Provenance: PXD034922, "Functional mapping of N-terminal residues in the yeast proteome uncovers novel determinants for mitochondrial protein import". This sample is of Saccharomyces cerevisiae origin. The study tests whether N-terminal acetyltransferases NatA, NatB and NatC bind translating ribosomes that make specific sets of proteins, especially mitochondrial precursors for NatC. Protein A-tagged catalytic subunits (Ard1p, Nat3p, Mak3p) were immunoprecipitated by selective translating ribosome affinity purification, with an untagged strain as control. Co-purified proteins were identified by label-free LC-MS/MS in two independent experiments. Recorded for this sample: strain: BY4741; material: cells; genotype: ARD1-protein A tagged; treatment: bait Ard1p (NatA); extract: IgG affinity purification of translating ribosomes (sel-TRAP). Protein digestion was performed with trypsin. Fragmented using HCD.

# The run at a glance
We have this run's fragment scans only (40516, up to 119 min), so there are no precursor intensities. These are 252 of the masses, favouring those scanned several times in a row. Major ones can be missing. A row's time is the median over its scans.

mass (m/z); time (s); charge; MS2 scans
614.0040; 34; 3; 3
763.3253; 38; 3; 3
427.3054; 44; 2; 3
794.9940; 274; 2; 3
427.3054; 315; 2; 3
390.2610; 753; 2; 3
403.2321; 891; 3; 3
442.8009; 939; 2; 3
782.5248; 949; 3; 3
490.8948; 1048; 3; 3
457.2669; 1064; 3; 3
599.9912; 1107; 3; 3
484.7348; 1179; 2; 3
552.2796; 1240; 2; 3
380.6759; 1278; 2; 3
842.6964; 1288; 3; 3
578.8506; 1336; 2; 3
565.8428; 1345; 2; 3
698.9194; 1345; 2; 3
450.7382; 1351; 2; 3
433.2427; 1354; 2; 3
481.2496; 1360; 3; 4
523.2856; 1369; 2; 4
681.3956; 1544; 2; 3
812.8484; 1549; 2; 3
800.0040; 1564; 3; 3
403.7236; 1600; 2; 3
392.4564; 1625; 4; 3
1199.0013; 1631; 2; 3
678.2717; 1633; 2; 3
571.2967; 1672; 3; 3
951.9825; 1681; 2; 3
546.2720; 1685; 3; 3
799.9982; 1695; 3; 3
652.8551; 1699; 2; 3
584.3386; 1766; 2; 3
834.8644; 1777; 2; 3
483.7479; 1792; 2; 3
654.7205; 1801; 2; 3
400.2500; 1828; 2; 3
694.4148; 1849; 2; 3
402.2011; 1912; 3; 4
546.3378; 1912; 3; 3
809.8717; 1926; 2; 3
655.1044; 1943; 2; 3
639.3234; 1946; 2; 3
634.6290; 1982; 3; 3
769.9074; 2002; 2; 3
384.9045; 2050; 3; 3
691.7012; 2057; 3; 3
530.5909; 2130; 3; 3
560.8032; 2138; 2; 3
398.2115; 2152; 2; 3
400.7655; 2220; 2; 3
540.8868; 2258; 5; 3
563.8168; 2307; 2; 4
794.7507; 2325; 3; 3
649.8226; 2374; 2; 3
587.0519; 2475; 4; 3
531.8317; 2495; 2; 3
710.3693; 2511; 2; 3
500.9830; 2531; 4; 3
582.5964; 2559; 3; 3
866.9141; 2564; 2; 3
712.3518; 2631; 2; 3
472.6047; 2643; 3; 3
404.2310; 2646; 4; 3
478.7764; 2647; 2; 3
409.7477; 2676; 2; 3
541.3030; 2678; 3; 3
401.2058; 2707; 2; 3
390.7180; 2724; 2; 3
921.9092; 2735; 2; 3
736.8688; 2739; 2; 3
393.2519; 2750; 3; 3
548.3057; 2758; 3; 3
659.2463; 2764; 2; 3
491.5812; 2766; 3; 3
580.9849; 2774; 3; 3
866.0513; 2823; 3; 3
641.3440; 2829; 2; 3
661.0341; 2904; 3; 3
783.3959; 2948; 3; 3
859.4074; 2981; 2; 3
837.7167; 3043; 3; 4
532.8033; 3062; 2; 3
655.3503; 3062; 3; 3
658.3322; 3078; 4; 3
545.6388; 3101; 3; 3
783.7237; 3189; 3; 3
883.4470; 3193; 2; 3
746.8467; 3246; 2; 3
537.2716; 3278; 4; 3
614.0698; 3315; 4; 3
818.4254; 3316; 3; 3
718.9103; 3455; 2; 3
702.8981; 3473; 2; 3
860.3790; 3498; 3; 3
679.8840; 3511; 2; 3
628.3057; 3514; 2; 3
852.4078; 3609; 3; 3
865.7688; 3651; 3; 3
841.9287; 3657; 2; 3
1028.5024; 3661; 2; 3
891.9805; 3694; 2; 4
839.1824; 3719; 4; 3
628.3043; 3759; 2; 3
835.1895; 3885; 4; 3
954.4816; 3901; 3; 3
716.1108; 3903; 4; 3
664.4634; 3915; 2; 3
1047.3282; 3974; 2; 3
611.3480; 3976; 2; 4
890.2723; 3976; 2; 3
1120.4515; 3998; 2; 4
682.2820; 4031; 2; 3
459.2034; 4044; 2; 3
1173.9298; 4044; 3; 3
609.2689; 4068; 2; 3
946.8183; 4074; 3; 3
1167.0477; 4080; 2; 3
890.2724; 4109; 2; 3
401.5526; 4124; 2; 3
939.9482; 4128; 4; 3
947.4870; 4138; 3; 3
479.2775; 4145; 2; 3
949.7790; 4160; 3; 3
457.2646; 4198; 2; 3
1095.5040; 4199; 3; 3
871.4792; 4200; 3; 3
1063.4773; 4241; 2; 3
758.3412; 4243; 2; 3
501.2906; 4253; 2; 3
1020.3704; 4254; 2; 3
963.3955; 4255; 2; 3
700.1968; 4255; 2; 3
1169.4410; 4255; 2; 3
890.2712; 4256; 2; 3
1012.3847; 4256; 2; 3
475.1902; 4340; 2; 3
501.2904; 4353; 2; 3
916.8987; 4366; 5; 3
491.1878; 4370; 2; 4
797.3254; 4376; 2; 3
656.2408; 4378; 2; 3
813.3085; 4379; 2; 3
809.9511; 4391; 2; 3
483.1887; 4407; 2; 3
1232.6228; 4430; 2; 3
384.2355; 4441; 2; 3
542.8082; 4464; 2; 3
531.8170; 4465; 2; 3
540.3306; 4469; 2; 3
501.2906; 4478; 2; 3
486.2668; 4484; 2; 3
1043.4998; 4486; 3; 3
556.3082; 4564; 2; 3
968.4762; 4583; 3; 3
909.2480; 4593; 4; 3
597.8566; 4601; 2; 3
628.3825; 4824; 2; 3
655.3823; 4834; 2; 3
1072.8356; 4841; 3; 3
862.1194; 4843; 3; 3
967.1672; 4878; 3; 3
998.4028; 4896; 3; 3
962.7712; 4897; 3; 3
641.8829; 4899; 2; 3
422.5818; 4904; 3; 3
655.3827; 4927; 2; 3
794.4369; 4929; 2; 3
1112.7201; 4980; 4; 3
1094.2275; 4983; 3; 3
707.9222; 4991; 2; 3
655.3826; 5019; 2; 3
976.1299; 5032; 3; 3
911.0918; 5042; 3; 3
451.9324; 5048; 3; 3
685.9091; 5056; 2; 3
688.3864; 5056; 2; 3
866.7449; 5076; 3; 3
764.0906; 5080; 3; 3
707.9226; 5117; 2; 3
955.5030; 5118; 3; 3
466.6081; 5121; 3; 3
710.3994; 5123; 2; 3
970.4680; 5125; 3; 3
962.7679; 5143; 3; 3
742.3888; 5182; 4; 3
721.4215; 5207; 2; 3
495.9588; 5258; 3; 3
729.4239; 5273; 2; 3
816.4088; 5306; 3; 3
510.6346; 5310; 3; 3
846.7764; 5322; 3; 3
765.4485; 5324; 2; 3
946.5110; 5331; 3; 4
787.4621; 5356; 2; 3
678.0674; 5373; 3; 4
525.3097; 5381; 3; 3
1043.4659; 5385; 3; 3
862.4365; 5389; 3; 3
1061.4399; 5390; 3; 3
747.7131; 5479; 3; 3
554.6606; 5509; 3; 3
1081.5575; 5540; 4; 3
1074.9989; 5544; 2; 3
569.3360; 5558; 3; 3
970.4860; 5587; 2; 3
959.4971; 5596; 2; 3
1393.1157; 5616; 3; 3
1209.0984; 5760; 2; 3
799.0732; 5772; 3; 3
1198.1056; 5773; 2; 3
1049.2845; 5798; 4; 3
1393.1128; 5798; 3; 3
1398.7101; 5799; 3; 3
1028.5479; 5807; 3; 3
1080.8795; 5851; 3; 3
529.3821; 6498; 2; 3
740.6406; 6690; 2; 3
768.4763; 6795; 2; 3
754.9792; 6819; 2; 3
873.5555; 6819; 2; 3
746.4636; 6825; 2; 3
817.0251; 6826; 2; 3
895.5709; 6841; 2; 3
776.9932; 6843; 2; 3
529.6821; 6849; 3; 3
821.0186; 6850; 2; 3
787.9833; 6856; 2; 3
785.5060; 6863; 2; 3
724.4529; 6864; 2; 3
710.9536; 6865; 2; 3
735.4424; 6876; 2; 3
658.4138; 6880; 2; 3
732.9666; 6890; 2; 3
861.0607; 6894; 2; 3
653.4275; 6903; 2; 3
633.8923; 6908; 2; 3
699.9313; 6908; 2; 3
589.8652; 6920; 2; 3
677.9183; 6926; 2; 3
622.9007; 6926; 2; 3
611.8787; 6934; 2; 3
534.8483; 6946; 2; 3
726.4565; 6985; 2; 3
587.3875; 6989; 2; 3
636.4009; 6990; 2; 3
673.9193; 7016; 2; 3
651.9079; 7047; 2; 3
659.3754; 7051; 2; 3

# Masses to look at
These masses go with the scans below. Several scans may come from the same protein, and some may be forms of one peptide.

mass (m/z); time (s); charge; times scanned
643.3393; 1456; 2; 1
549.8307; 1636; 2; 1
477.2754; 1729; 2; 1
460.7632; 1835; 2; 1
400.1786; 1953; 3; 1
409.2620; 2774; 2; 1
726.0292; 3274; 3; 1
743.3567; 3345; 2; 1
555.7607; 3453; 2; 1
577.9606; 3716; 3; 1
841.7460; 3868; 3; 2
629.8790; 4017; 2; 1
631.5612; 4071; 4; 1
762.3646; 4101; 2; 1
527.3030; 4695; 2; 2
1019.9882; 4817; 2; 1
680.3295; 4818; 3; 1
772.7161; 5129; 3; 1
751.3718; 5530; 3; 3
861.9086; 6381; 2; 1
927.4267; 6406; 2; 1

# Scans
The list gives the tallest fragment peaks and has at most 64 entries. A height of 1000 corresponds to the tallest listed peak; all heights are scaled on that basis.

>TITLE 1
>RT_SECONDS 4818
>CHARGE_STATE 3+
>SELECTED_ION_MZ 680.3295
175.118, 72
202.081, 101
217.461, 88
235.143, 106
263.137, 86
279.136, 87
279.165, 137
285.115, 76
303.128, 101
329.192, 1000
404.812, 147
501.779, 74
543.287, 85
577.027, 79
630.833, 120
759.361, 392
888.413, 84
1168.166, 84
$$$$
Peptide call: SNTLFDDIFQVSEVDPGR
Probability: 0.90
Other possibilities: none found
Source protein: DNA-directed RNA polymerases I, II, and III subunit RPABC3 (RPB8, P20436)
Assigned peaks:
mz,ion
175.118,y1
202.081,b2
285.115,b3-H2O
303.128,b3
329.192,y3
543.287,y5
759.361,y7
888.413,b8-H2O

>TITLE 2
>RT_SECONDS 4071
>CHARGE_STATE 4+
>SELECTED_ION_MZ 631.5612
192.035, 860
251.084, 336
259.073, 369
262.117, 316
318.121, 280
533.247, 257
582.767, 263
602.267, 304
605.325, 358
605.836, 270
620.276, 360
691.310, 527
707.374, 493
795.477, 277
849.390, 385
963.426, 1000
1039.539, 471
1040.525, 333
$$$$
Peptide call: DRNFSATGNFGFGIDEHIDLGIK
Probability: 0.90
Other possibilities: none found
Source protein: Large ribosomal subunit protein uL5A (RPL11A, P0C0W9) (or a close relative)
Assigned peaks:
mz,ion
262.117,internal NF
533.247,b4
602.267,b5-H2O
605.325,y11^2
620.276,b5
691.310,b6
707.374,y13^2
795.477,y7
849.390,b8
963.426,b9
1039.539,y9

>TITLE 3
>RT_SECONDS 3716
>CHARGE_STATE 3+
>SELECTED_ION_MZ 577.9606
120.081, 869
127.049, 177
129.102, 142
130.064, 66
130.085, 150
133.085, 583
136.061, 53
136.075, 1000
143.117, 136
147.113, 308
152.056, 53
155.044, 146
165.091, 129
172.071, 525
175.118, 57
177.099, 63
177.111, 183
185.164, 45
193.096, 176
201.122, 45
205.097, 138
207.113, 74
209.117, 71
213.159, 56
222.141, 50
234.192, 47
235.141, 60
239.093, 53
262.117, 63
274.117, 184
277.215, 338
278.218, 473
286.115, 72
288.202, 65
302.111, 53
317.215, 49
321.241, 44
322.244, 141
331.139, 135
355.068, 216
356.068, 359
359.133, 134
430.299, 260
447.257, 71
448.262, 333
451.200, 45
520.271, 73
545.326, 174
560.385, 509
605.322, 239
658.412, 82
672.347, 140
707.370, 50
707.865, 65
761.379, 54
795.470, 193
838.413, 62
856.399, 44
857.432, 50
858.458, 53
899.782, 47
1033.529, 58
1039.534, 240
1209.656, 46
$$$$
Compared with scan 2, the neutral mass is about 791.36 Da lighter. Recurring here: that scan's y7, y9, y11^2 and y13^2. Shifted by that mass: scan 2's b9 to 172.071 (b2 here).
Peptide call: GNFGFGIDEHIDLGIK
Probability: 0.99
Other possibilities: none found
Source protein: Large ribosomal subunit protein uL5A (RPL11A, P0C0W9) (or a close relative)
Assigned peaks:
mz,ion
120.081,immonium F
129.102,y1-H2O
130.085,y1-NH3
147.113,y1
155.044,b2-NH3
172.071,b2
262.117,internal GFG
302.111,b3-NH3
317.215,y3
359.133,b4-NH3
430.299,y4
520.271,y9^2
545.326,y5
605.322,y11^2
658.412,y6
707.370,y13^2
707.865,y13^2 iso1
795.470,y7
1039.534,y9
1209.656,y11

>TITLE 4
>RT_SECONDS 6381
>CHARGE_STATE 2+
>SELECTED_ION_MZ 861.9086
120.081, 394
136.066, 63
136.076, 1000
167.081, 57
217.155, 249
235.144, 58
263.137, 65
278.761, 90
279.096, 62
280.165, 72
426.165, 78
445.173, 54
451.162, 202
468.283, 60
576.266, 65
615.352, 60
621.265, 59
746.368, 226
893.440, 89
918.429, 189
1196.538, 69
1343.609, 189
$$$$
Peptide call: YDPSIGIFGMDFYVV
Probability: 0.99
Other possibilities: none found
Source protein: Large ribosomal subunit protein uL5A (RPL11A, P0C0W9) (or a close relative)
Assigned peaks:
mz,ion
120.081,immonium F
136.076,immonium Y
217.155,y2
235.144,internal YV-CO
263.137,internal YV
279.096,b2
426.165,internal DFY
445.173,b4-H2O
451.162,internal FGMD
468.283,internal PSIGI
576.266,b5
615.352,internal PSIGIF
746.368,b7
893.440,b8
1196.538,b11
1343.609,b12

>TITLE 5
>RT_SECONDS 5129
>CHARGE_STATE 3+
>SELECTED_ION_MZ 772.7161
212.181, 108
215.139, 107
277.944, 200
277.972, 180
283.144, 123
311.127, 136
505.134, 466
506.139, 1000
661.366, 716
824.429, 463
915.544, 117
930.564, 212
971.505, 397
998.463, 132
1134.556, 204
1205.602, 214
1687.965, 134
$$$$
Peptide call: EPMIGVNQELAYFYPELFR
Probability: 0.90
Other possibilities: none found
Source protein: Alpha-S1-casein (CSN1S1, P02662, Bos taurus), a common contaminant
Assigned peaks:
mz,ion
661.366,y5
824.429,y6
971.505,y7
998.463,b9
1134.556,y8
1205.602,y9

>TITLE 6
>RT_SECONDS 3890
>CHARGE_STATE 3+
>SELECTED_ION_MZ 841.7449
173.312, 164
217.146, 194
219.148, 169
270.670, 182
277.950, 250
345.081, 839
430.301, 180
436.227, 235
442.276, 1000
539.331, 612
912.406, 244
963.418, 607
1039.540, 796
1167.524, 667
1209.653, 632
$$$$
Compared with scan 3, this peptide measures about 791.35 Da heavier. Shared peaks include scan 3's y4, y9 and y11. Moved by the same mass: scan 3's b2 to 963.418 (b9 here).
Peptide call: DRNFSATGNFGFGIDEHIDLGIK
Probability: 0.60
Other possibilities: other - 0.40
Source protein: Large ribosomal subunit protein uL5A (RPL11A, P0C0W9) (or a close relative), if the peptide is right
Assigned peaks:
mz,ion
430.301,y4
963.418,b9
1039.540,y9
1167.524,b11
1209.653,y11

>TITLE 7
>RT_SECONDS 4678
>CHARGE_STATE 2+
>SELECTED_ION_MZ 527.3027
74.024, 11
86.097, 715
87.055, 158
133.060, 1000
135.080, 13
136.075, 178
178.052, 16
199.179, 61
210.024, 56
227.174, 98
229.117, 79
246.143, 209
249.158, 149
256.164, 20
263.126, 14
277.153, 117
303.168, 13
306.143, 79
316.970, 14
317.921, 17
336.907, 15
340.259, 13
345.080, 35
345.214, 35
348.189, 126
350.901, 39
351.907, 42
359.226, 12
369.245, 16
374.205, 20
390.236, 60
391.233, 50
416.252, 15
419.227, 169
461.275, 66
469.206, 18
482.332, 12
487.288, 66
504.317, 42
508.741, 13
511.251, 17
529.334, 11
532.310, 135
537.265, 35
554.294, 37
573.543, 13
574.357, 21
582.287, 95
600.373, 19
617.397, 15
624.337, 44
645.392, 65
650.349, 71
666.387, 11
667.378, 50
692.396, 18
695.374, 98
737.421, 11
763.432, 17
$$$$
Peptide call: YLAAYLLLN
Probability: 0.99
Other possibilities: none found
Source protein: Large ribosomal subunit protein P2A (RPP2A, P05319)
Assigned peaks:
mz,ion
86.097,immonium L/I
87.055,immonium N
133.060,y1
136.075,immonium Y
199.179,internal LL-CO
227.174,internal LL
229.117,y2-NH3
246.143,y2
249.158,a2
256.164,internal LAA
277.153,b2
306.143,internal AAY
340.259,internal LLL
348.189,b3
359.226,y3
390.236,internal YLL
391.233,a4
419.227,b4
461.275,internal AYLL
554.294,a5
582.287,b5
667.378,a6
695.374,b6

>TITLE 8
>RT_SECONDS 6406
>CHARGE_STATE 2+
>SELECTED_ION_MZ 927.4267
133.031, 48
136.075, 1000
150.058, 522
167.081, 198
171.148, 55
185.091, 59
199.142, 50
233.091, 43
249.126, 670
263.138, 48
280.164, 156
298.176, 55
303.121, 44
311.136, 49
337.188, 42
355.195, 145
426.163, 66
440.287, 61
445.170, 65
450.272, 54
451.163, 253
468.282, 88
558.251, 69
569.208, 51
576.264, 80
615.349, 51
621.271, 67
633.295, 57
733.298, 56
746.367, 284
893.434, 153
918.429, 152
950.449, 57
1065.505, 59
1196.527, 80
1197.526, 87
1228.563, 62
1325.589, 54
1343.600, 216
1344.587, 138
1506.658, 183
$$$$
Relative to scan 4, the neutral mass is about 131.04 Da heavier. The peaks in common include scan 4's b5, b7, b8, b11 and b12.
Peptide call: YDPSIGIFGMDFYVVM
Probability: 0.99
Other possibilities: none found
Source protein: Large ribosomal subunit protein uL5A (RPL11A, P0C0W9) (or a close relative)
Assigned peaks:
mz,ion
136.075,immonium Y
150.058,y1
167.081,internal PS-H2O
171.148,internal VV-CO
185.091,internal PS
199.142,internal VV
249.126,y2
263.138,internal YV
280.164,internal PSI-H2O
298.176,internal PSI
311.136,internal FY
355.195,internal PSIG
426.163,internal DFY
445.170,b4-H2O
451.163,internal FGMD
468.282,internal PSIGI
558.251,b5-H2O
576.264,b5
615.349,internal PSIGIF
633.295,b6
746.367,b7
893.434,b8
918.429,parent-H2O^2
950.449,b9
1196.527,b11
1197.526,b11 iso1
1325.589,b12-H2O
1343.600,b12
1506.658,b13

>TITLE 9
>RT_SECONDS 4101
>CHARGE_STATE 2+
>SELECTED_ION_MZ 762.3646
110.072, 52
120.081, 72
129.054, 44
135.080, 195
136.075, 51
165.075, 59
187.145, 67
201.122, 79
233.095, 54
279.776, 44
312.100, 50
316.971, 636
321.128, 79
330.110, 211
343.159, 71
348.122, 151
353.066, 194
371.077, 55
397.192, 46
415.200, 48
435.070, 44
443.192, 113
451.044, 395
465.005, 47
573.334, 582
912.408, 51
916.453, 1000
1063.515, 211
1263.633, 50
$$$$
Peptide call: EMSLFPMDPTLSR
Probability: 0.90
Other possibilities: none found
Source protein: Pre-mRNA-splicing factor ATP-dependent RNA helicase PRP22 (PRP22, P24384)
Assigned peaks:
mz,ion
120.081,immonium F
201.122,internal SL
233.095,a2
330.110,b3-H2O
348.122,b3
443.192,b4-H2O
573.334,y5
916.453,y8
1063.515,y9
1263.633,y11

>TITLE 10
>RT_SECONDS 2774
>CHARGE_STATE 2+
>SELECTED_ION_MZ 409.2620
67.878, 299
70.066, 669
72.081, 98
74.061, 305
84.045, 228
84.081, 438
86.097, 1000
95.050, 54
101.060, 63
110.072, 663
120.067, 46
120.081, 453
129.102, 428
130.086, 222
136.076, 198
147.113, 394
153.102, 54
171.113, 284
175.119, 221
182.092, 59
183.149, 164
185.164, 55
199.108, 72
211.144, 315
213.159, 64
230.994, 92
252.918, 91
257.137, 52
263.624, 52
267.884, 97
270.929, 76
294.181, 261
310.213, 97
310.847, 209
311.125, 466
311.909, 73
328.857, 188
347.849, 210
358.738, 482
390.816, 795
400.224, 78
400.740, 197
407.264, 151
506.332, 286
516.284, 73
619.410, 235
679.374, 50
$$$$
Peptide call: TPLVIFK
Probability: 0.99
Other possibilities: none found
Source protein: Vacuolar protein sorting-associated protein 8 (VPS8, P39702)
Assigned peaks:
mz,ion
70.066,immonium P
72.081,immonium V
74.061,a1
84.081,immonium K-NH3
86.097,immonium L/I
120.081,immonium F
129.102,y1-H2O
130.086,y1-NH3
147.113,y1
171.113,a2
183.149,internal PL-CO
185.164,internal LV-CO
199.108,b2
211.144,internal PL
213.159,internal LV
294.181,y2
310.213,y5^2
358.738,y6^2
407.264,y3
506.332,y4
619.410,y5

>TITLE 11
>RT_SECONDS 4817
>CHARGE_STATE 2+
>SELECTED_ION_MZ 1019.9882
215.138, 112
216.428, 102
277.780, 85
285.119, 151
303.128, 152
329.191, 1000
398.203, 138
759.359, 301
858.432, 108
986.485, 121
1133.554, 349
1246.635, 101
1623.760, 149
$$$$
Same neutral mass as scan 1, at another charge and at about the same time. The peaks in common include scan 1's b3, y3 and y7.
Peptide call: SNTLFDDIFQVSEVDPGR
Probability: 0.90
Other possibilities: none found
Source protein: DNA-directed RNA polymerases I, II, and III subunit RPABC3 (RPB8, P20436)
Assigned peaks:
mz,ion
215.138,internal TL
285.119,b3-H2O
303.128,b3
329.191,y3
398.203,b4-H2O
759.359,y7
858.432,y8
986.485,y9
1133.554,y10
1246.635,y11
1623.760,y14

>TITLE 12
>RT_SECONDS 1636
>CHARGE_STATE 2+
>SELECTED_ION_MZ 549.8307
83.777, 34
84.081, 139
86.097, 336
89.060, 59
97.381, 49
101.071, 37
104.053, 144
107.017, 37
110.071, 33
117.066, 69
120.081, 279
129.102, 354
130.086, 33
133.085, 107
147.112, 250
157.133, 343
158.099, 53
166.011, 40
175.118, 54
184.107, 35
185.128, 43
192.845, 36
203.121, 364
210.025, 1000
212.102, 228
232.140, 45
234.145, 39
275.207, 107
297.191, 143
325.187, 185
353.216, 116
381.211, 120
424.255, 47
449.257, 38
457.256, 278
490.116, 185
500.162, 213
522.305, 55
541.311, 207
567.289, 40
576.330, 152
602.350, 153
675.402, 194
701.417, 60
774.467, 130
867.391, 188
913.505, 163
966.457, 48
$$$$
Peptide call: [Delta:H(2)C(2)]-QGLVVSVDKK
Probability: 0.90
Other possibilities: none found
Source protein: Multiprotein-bridging factor 1 (MBF1, O14467)
Assigned peaks:
mz,ion
84.081,immonium K-NH3
86.097,immonium L/I
101.071,immonium Q
129.102,y1-H2O
130.086,y1-NH3
147.112,y1
184.107,a2
212.102,b2
275.207,y2
297.191,a3
325.187,b3
424.255,b4
541.311,parent-NH3^2
576.330,y5
675.402,y6
774.467,y7

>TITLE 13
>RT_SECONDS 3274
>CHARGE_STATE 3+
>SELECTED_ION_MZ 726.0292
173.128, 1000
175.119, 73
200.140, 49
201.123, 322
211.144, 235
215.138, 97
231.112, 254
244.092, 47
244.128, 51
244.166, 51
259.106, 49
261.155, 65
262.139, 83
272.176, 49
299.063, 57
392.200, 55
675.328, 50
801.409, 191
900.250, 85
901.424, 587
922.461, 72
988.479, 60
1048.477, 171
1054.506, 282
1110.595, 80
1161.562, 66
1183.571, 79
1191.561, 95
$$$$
Peptide call: TVSTGEPISIHPSSMLFMNK
Probability: 0.90
Other possibilities: none found
Source protein: Probable ATP-dependent RNA helicase DHR2 (DHR2, P36009)
Assigned peaks:
mz,ion
173.128,a2
201.123,b2
211.144,internal PI
244.128,y2-NH3
261.155,y2
392.200,y3
801.409,y14^2
988.479,y18^2
1054.506,y9
1191.561,y10

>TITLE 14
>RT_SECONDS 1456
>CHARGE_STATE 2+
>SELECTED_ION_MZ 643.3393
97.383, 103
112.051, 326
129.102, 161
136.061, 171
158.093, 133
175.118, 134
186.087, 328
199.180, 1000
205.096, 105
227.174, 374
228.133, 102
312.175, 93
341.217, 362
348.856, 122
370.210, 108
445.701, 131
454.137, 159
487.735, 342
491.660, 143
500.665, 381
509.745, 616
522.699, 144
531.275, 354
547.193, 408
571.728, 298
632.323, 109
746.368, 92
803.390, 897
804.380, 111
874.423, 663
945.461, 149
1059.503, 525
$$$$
Peptide call: LLNAAGNTPDATK
Probability: 0.99
Other possibilities: none found
Source protein: Large ribosomal subunit protein P2A (RPP2A, P05319)
Assigned peaks:
mz,ion
129.102,y1-H2O
158.093,internal NA-CO
186.087,internal NA
199.180,a2
227.174,b2
228.133,internal LN
341.217,b3
370.210,internal LNAA
531.275,y5
632.323,y6
746.368,y7
803.390,y8
874.423,y9
945.461,y10
1059.503,y11

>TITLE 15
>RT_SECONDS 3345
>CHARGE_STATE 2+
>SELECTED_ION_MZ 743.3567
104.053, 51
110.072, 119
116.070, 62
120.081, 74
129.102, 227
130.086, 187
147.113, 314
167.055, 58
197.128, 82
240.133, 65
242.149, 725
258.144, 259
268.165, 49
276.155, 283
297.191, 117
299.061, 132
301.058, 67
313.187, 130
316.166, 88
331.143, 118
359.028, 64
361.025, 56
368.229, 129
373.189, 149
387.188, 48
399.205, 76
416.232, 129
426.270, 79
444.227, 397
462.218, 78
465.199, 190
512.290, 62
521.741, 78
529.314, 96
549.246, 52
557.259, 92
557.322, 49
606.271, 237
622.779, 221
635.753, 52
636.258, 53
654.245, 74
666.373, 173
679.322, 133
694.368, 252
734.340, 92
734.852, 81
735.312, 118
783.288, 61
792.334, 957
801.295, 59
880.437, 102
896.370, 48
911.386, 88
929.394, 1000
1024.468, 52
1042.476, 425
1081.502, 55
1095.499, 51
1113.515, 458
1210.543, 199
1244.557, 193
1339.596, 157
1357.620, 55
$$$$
Peptide call: GALMALHGEGSGEEK
Probability: 0.99
Other possibilities: none found
Source protein: Small ribosomal subunit protein eS1A (RPS1A, P33442) (or a close relative)
Assigned peaks:
mz,ion
104.053,immonium M
110.072,immonium H
129.102,y1-H2O
130.086,y1-NH3
147.113,y1
242.149,b3
258.144,y2-H2O
276.155,y2
316.166,internal ALM
373.189,b4
387.188,y3-H2O
416.232,a5
444.227,b5
462.218,y4
465.199,y9^2
521.741,y10^2
549.246,y5
557.259,y11^2
606.271,y6
622.779,y12^2
666.373,a7
679.322,y13^2
694.368,b7
734.340,parent-H2O^2
735.312,y7
792.334,y8
880.437,b9
911.386,y9-H2O
929.394,y9
1042.476,y10
1081.502,b12
1095.499,y11-H2O
1113.515,y11
1210.543,b13
1244.557,y12
1339.596,b14

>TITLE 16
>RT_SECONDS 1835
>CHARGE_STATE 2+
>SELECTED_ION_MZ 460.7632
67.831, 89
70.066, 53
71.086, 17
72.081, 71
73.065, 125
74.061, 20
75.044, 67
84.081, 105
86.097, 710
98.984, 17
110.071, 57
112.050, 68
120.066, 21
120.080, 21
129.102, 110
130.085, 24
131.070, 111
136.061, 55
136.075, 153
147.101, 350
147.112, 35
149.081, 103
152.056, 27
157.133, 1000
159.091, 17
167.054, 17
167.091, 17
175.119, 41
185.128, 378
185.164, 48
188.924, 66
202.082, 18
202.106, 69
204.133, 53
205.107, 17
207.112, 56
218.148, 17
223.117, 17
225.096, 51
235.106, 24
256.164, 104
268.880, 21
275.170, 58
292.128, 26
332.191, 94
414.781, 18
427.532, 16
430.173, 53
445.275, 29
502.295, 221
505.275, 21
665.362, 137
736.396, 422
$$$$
Peptide call: AIAYGLGAGK
Probability: 0.99
Other possibilities: none found
Source protein: Ribosome-associated molecular chaperone SSB2 (SSB2, P40150) (or a close relative)
Assigned peaks:
mz,ion
84.081,immonium K-NH3
86.097,immonium L/I
129.102,y1-H2O
130.085,y1-NH3
136.075,immonium Y
147.112,y1
157.133,a2
185.128,b2
204.133,y2
207.112,internal AY-CO
235.106,internal AY
256.164,b3
275.170,y3
292.128,internal AYG
332.191,y4
445.275,y5
502.295,y6
665.362,y7
736.396,y8

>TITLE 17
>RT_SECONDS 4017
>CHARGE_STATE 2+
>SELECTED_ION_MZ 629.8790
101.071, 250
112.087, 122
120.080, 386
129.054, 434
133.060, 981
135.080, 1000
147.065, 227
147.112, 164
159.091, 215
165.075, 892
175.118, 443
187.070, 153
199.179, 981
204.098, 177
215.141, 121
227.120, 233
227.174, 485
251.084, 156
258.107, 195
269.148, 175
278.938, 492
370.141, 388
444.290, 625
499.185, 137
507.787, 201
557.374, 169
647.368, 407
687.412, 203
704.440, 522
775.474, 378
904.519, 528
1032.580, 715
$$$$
Peptide call: LLQEAFLGLVR
Probability: 0.99
Other possibilities: none found
Source protein: Vacuolar protein sorting-associated protein 8 (VPS8, P39702)
Assigned peaks:
mz,ion
101.071,immonium Q
112.087,immonium R-NH3
120.080,immonium F
175.118,y1
199.179,a2
227.174,b2
258.107,internal QE
444.290,y4
507.787,y9-H2O^2
557.374,y5
687.412,y6-NH3
704.440,y6
775.474,y7
904.519,y8
1032.580,y9

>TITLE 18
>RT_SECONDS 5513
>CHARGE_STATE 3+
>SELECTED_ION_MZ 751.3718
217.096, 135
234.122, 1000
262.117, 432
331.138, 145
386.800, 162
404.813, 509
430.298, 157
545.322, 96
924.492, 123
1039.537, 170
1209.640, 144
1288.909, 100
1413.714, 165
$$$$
Compared with scan 3, the neutral mass is about 520.23 Da heavier. Recurring here: scan 3's y4, y5, y9 and y11.
Peptide call: NFSATGNFGFGIDEHIDLGIK
Probability: 0.90
Other possibilities: none found
Source protein: Large ribosomal subunit protein uL5A (RPL11A, P0C0W9) (or a close relative)
Assigned peaks:
mz,ion
234.122,a2
262.117,b2
331.138,b3-H2O
430.298,y4
545.322,y5
924.492,y8
1039.537,y9
1209.640,y11
1413.714,y13

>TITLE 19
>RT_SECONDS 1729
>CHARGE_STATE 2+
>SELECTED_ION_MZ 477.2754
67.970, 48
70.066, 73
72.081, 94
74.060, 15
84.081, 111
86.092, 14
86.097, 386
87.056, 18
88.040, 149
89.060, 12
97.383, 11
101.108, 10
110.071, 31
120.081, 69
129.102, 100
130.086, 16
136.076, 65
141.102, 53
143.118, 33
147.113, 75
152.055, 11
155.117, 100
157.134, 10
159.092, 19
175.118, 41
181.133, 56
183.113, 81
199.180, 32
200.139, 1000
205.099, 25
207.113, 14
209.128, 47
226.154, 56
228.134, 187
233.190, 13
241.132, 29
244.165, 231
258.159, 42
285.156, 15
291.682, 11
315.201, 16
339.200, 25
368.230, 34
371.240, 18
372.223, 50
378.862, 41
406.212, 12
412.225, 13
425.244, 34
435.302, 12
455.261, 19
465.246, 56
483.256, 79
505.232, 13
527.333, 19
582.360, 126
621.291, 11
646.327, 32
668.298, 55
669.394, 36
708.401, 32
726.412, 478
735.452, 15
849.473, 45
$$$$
Peptide call: NIGSPLGAPK
Probability: 0.99
Other possibilities: none found
Source protein: Multiprotein-bridging factor 1 (MBF1, O14467)
Assigned peaks:
mz,ion
70.066,immonium P
84.081,immonium K-NH3
86.097,immonium L/I
87.056,a1
101.108,immonium K
129.102,y1-H2O
130.086,y1-NH3
147.113,y1
200.139,a2
226.154,y2-H2O
228.134,b2
244.165,y2
285.156,b3
291.682,y6^2
315.201,y3
339.200,internal PLGA
372.223,y4
582.360,y6
669.394,y7
708.401,y8-H2O
726.412,y8

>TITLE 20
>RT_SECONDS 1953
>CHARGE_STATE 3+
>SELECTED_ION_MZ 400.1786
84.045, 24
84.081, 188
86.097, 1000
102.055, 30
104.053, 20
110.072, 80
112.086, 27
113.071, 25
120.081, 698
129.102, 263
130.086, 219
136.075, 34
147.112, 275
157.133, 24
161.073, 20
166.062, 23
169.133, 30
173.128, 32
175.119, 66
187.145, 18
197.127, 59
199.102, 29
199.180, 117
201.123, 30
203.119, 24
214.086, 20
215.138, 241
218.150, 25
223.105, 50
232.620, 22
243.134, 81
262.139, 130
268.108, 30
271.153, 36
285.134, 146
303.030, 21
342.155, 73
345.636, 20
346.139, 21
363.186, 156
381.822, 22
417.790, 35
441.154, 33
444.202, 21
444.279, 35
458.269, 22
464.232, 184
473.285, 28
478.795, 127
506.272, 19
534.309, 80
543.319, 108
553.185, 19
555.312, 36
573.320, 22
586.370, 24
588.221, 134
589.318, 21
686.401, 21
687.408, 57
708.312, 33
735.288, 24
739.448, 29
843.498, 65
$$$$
Peptide call: FHGMDFTTDK
Probability: 0.99
Other possibilities: none found
Source protein: Small ribosomal subunit protein eS1A (RPS1A, P33442) (or a close relative)
Assigned peaks:
mz,ion
84.081,immonium K-NH3
104.053,immonium M
110.072,immonium H
120.081,immonium F
129.102,y1-H2O
130.086,y1-NH3
147.112,y1
232.620,y4^2
262.139,y2
285.134,b2
342.155,b3
363.186,y3
441.154,internal HGMD
464.232,y4
588.221,b5
708.312,y6-H2O
735.288,b6

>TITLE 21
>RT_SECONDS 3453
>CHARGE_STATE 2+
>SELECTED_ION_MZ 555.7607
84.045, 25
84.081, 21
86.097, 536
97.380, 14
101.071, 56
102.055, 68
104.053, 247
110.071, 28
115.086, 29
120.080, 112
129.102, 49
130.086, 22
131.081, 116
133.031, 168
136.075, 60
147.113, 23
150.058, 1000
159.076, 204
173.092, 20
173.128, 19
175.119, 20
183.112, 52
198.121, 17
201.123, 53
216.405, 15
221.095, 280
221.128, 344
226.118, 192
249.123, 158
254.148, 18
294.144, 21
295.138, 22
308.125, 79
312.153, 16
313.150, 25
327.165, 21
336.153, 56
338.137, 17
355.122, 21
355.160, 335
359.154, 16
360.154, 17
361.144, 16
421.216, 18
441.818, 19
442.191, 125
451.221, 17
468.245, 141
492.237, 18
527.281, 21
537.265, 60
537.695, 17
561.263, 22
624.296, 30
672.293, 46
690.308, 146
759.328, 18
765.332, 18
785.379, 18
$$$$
Peptide call: TFSPQEISAM
Probability: 0.99
Other possibilities: none found
Source protein: Ribosome-associated molecular chaperone SSB2 (SSB2, P40150) (or a close relative)
Assigned peaks:
mz,ion
84.045,immonium E-H2O
86.097,immonium L/I
101.071,immonium Q
102.055,immonium E
104.053,immonium M
120.080,immonium F
131.081,internal SA-CO
150.058,y1
159.076,internal SA
173.128,internal IS-CO
183.112,internal IS-H2O
198.121,internal PQ-CO
201.123,internal IS
221.095,y2
221.128,a2
226.118,internal PQ
249.123,b2
295.138,internal SPQ-H2O
308.125,y3
313.150,internal SPQ
336.153,b3
355.160,internal PQE
421.216,y4
442.191,internal SPQE
468.245,internal PQEI
561.263,b5
672.293,b6-H2O
690.308,b6
785.379,b7-H2O

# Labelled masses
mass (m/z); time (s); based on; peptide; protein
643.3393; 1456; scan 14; LLNAAGNTPDATK; RPP2A
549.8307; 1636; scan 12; [Delta:H(2)C(2)]-QGLVVSVDKK; MBF1
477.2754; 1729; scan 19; NIGSPLGAPK; MBF1
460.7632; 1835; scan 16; AIAYGLGAGK; SSB2 (or a close relative)
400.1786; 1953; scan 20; FHGMDFTTDK; RPS1A (or a close relative)
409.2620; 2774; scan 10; TPLVIFK; VPS8
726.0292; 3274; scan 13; TVSTGEPISIHPSSMLFMNK; DHR2
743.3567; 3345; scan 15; GALMALHGEGSGEEK; RPS1A (or a close relative)
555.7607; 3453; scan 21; TFSPQEISAM; SSB2 (or a close relative)
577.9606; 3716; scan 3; GNFGFGIDEHIDLGIK; RPL11A (or a close relative)
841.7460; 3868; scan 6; DRNFSATGNFGFGIDEHIDLGIK (uncertain); RPL11A (or a close relative), if the peptide is right
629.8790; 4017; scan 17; LLQEAFLGLVR; VPS8
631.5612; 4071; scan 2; DRNFSATGNFGFGIDEHIDLGIK; RPL11A (or a close relative)
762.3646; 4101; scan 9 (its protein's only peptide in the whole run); EMSLFPMDPTLSR; PRP22 (rests on one peptide)
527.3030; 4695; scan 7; YLAAYLLLN; RPP2A
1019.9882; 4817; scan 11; SNTLFDDIFQVSEVDPGR; RPB8
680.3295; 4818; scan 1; SNTLFDDIFQVSEVDPGR; RPB8
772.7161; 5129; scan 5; EPMIGVNQELAYFYPELFR; CSN1S1 of Bos taurus, a contaminant
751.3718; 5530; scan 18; NFSATGNFGFGIDEHIDLGIK; RPL11A (or a close relative)
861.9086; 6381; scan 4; YDPSIGIFGMDFYVV; RPL11A (or a close relative)
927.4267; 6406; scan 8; YDPSIGIFGMDFYVVM; RPL11A (or a close relative)

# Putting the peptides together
- Scans 2, 3, 4, 8 and 18: 5 peptides of Large ribosomal subunit protein uL5A (RPL11A, P0C0W9). These scans cover residues 93-131 of its 174 residues. Each could also come from a close relative. Scan 6 may belong here too.
- Scans 7 and 14: 2 peptides of Large ribosomal subunit protein P2A (RPP2A, P05319). These scans cover residues 3-21 of its 106 residues.
- Scans 10 and 17: 2 peptides of Vacuolar protein sorting-associated protein 8 (VPS8, P39702). These scans cover residues 1103-1113 and 1234-1240 of its 1274 residues.
- Scans 12 and 19: 2 peptides of Multiprotein-bridging factor 1 (MBF1, O14467). These scans cover residues 38-47 and 140-149 of its 151 residues.
- Scans 15 and 20: 2 peptides of Small ribosomal subunit protein eS1A (RPS1A, P33442). These scans cover residues 100-109 and 226-240 of its 255 residues. Each could also come from a close relative.
- Scans 16 and 21: 2 peptides of Ribosome-associated molecular chaperone SSB2 (SSB2, P40150). These scans cover residues 115-124 and 182-191 of its 613 residues. Each could also come from a close relative.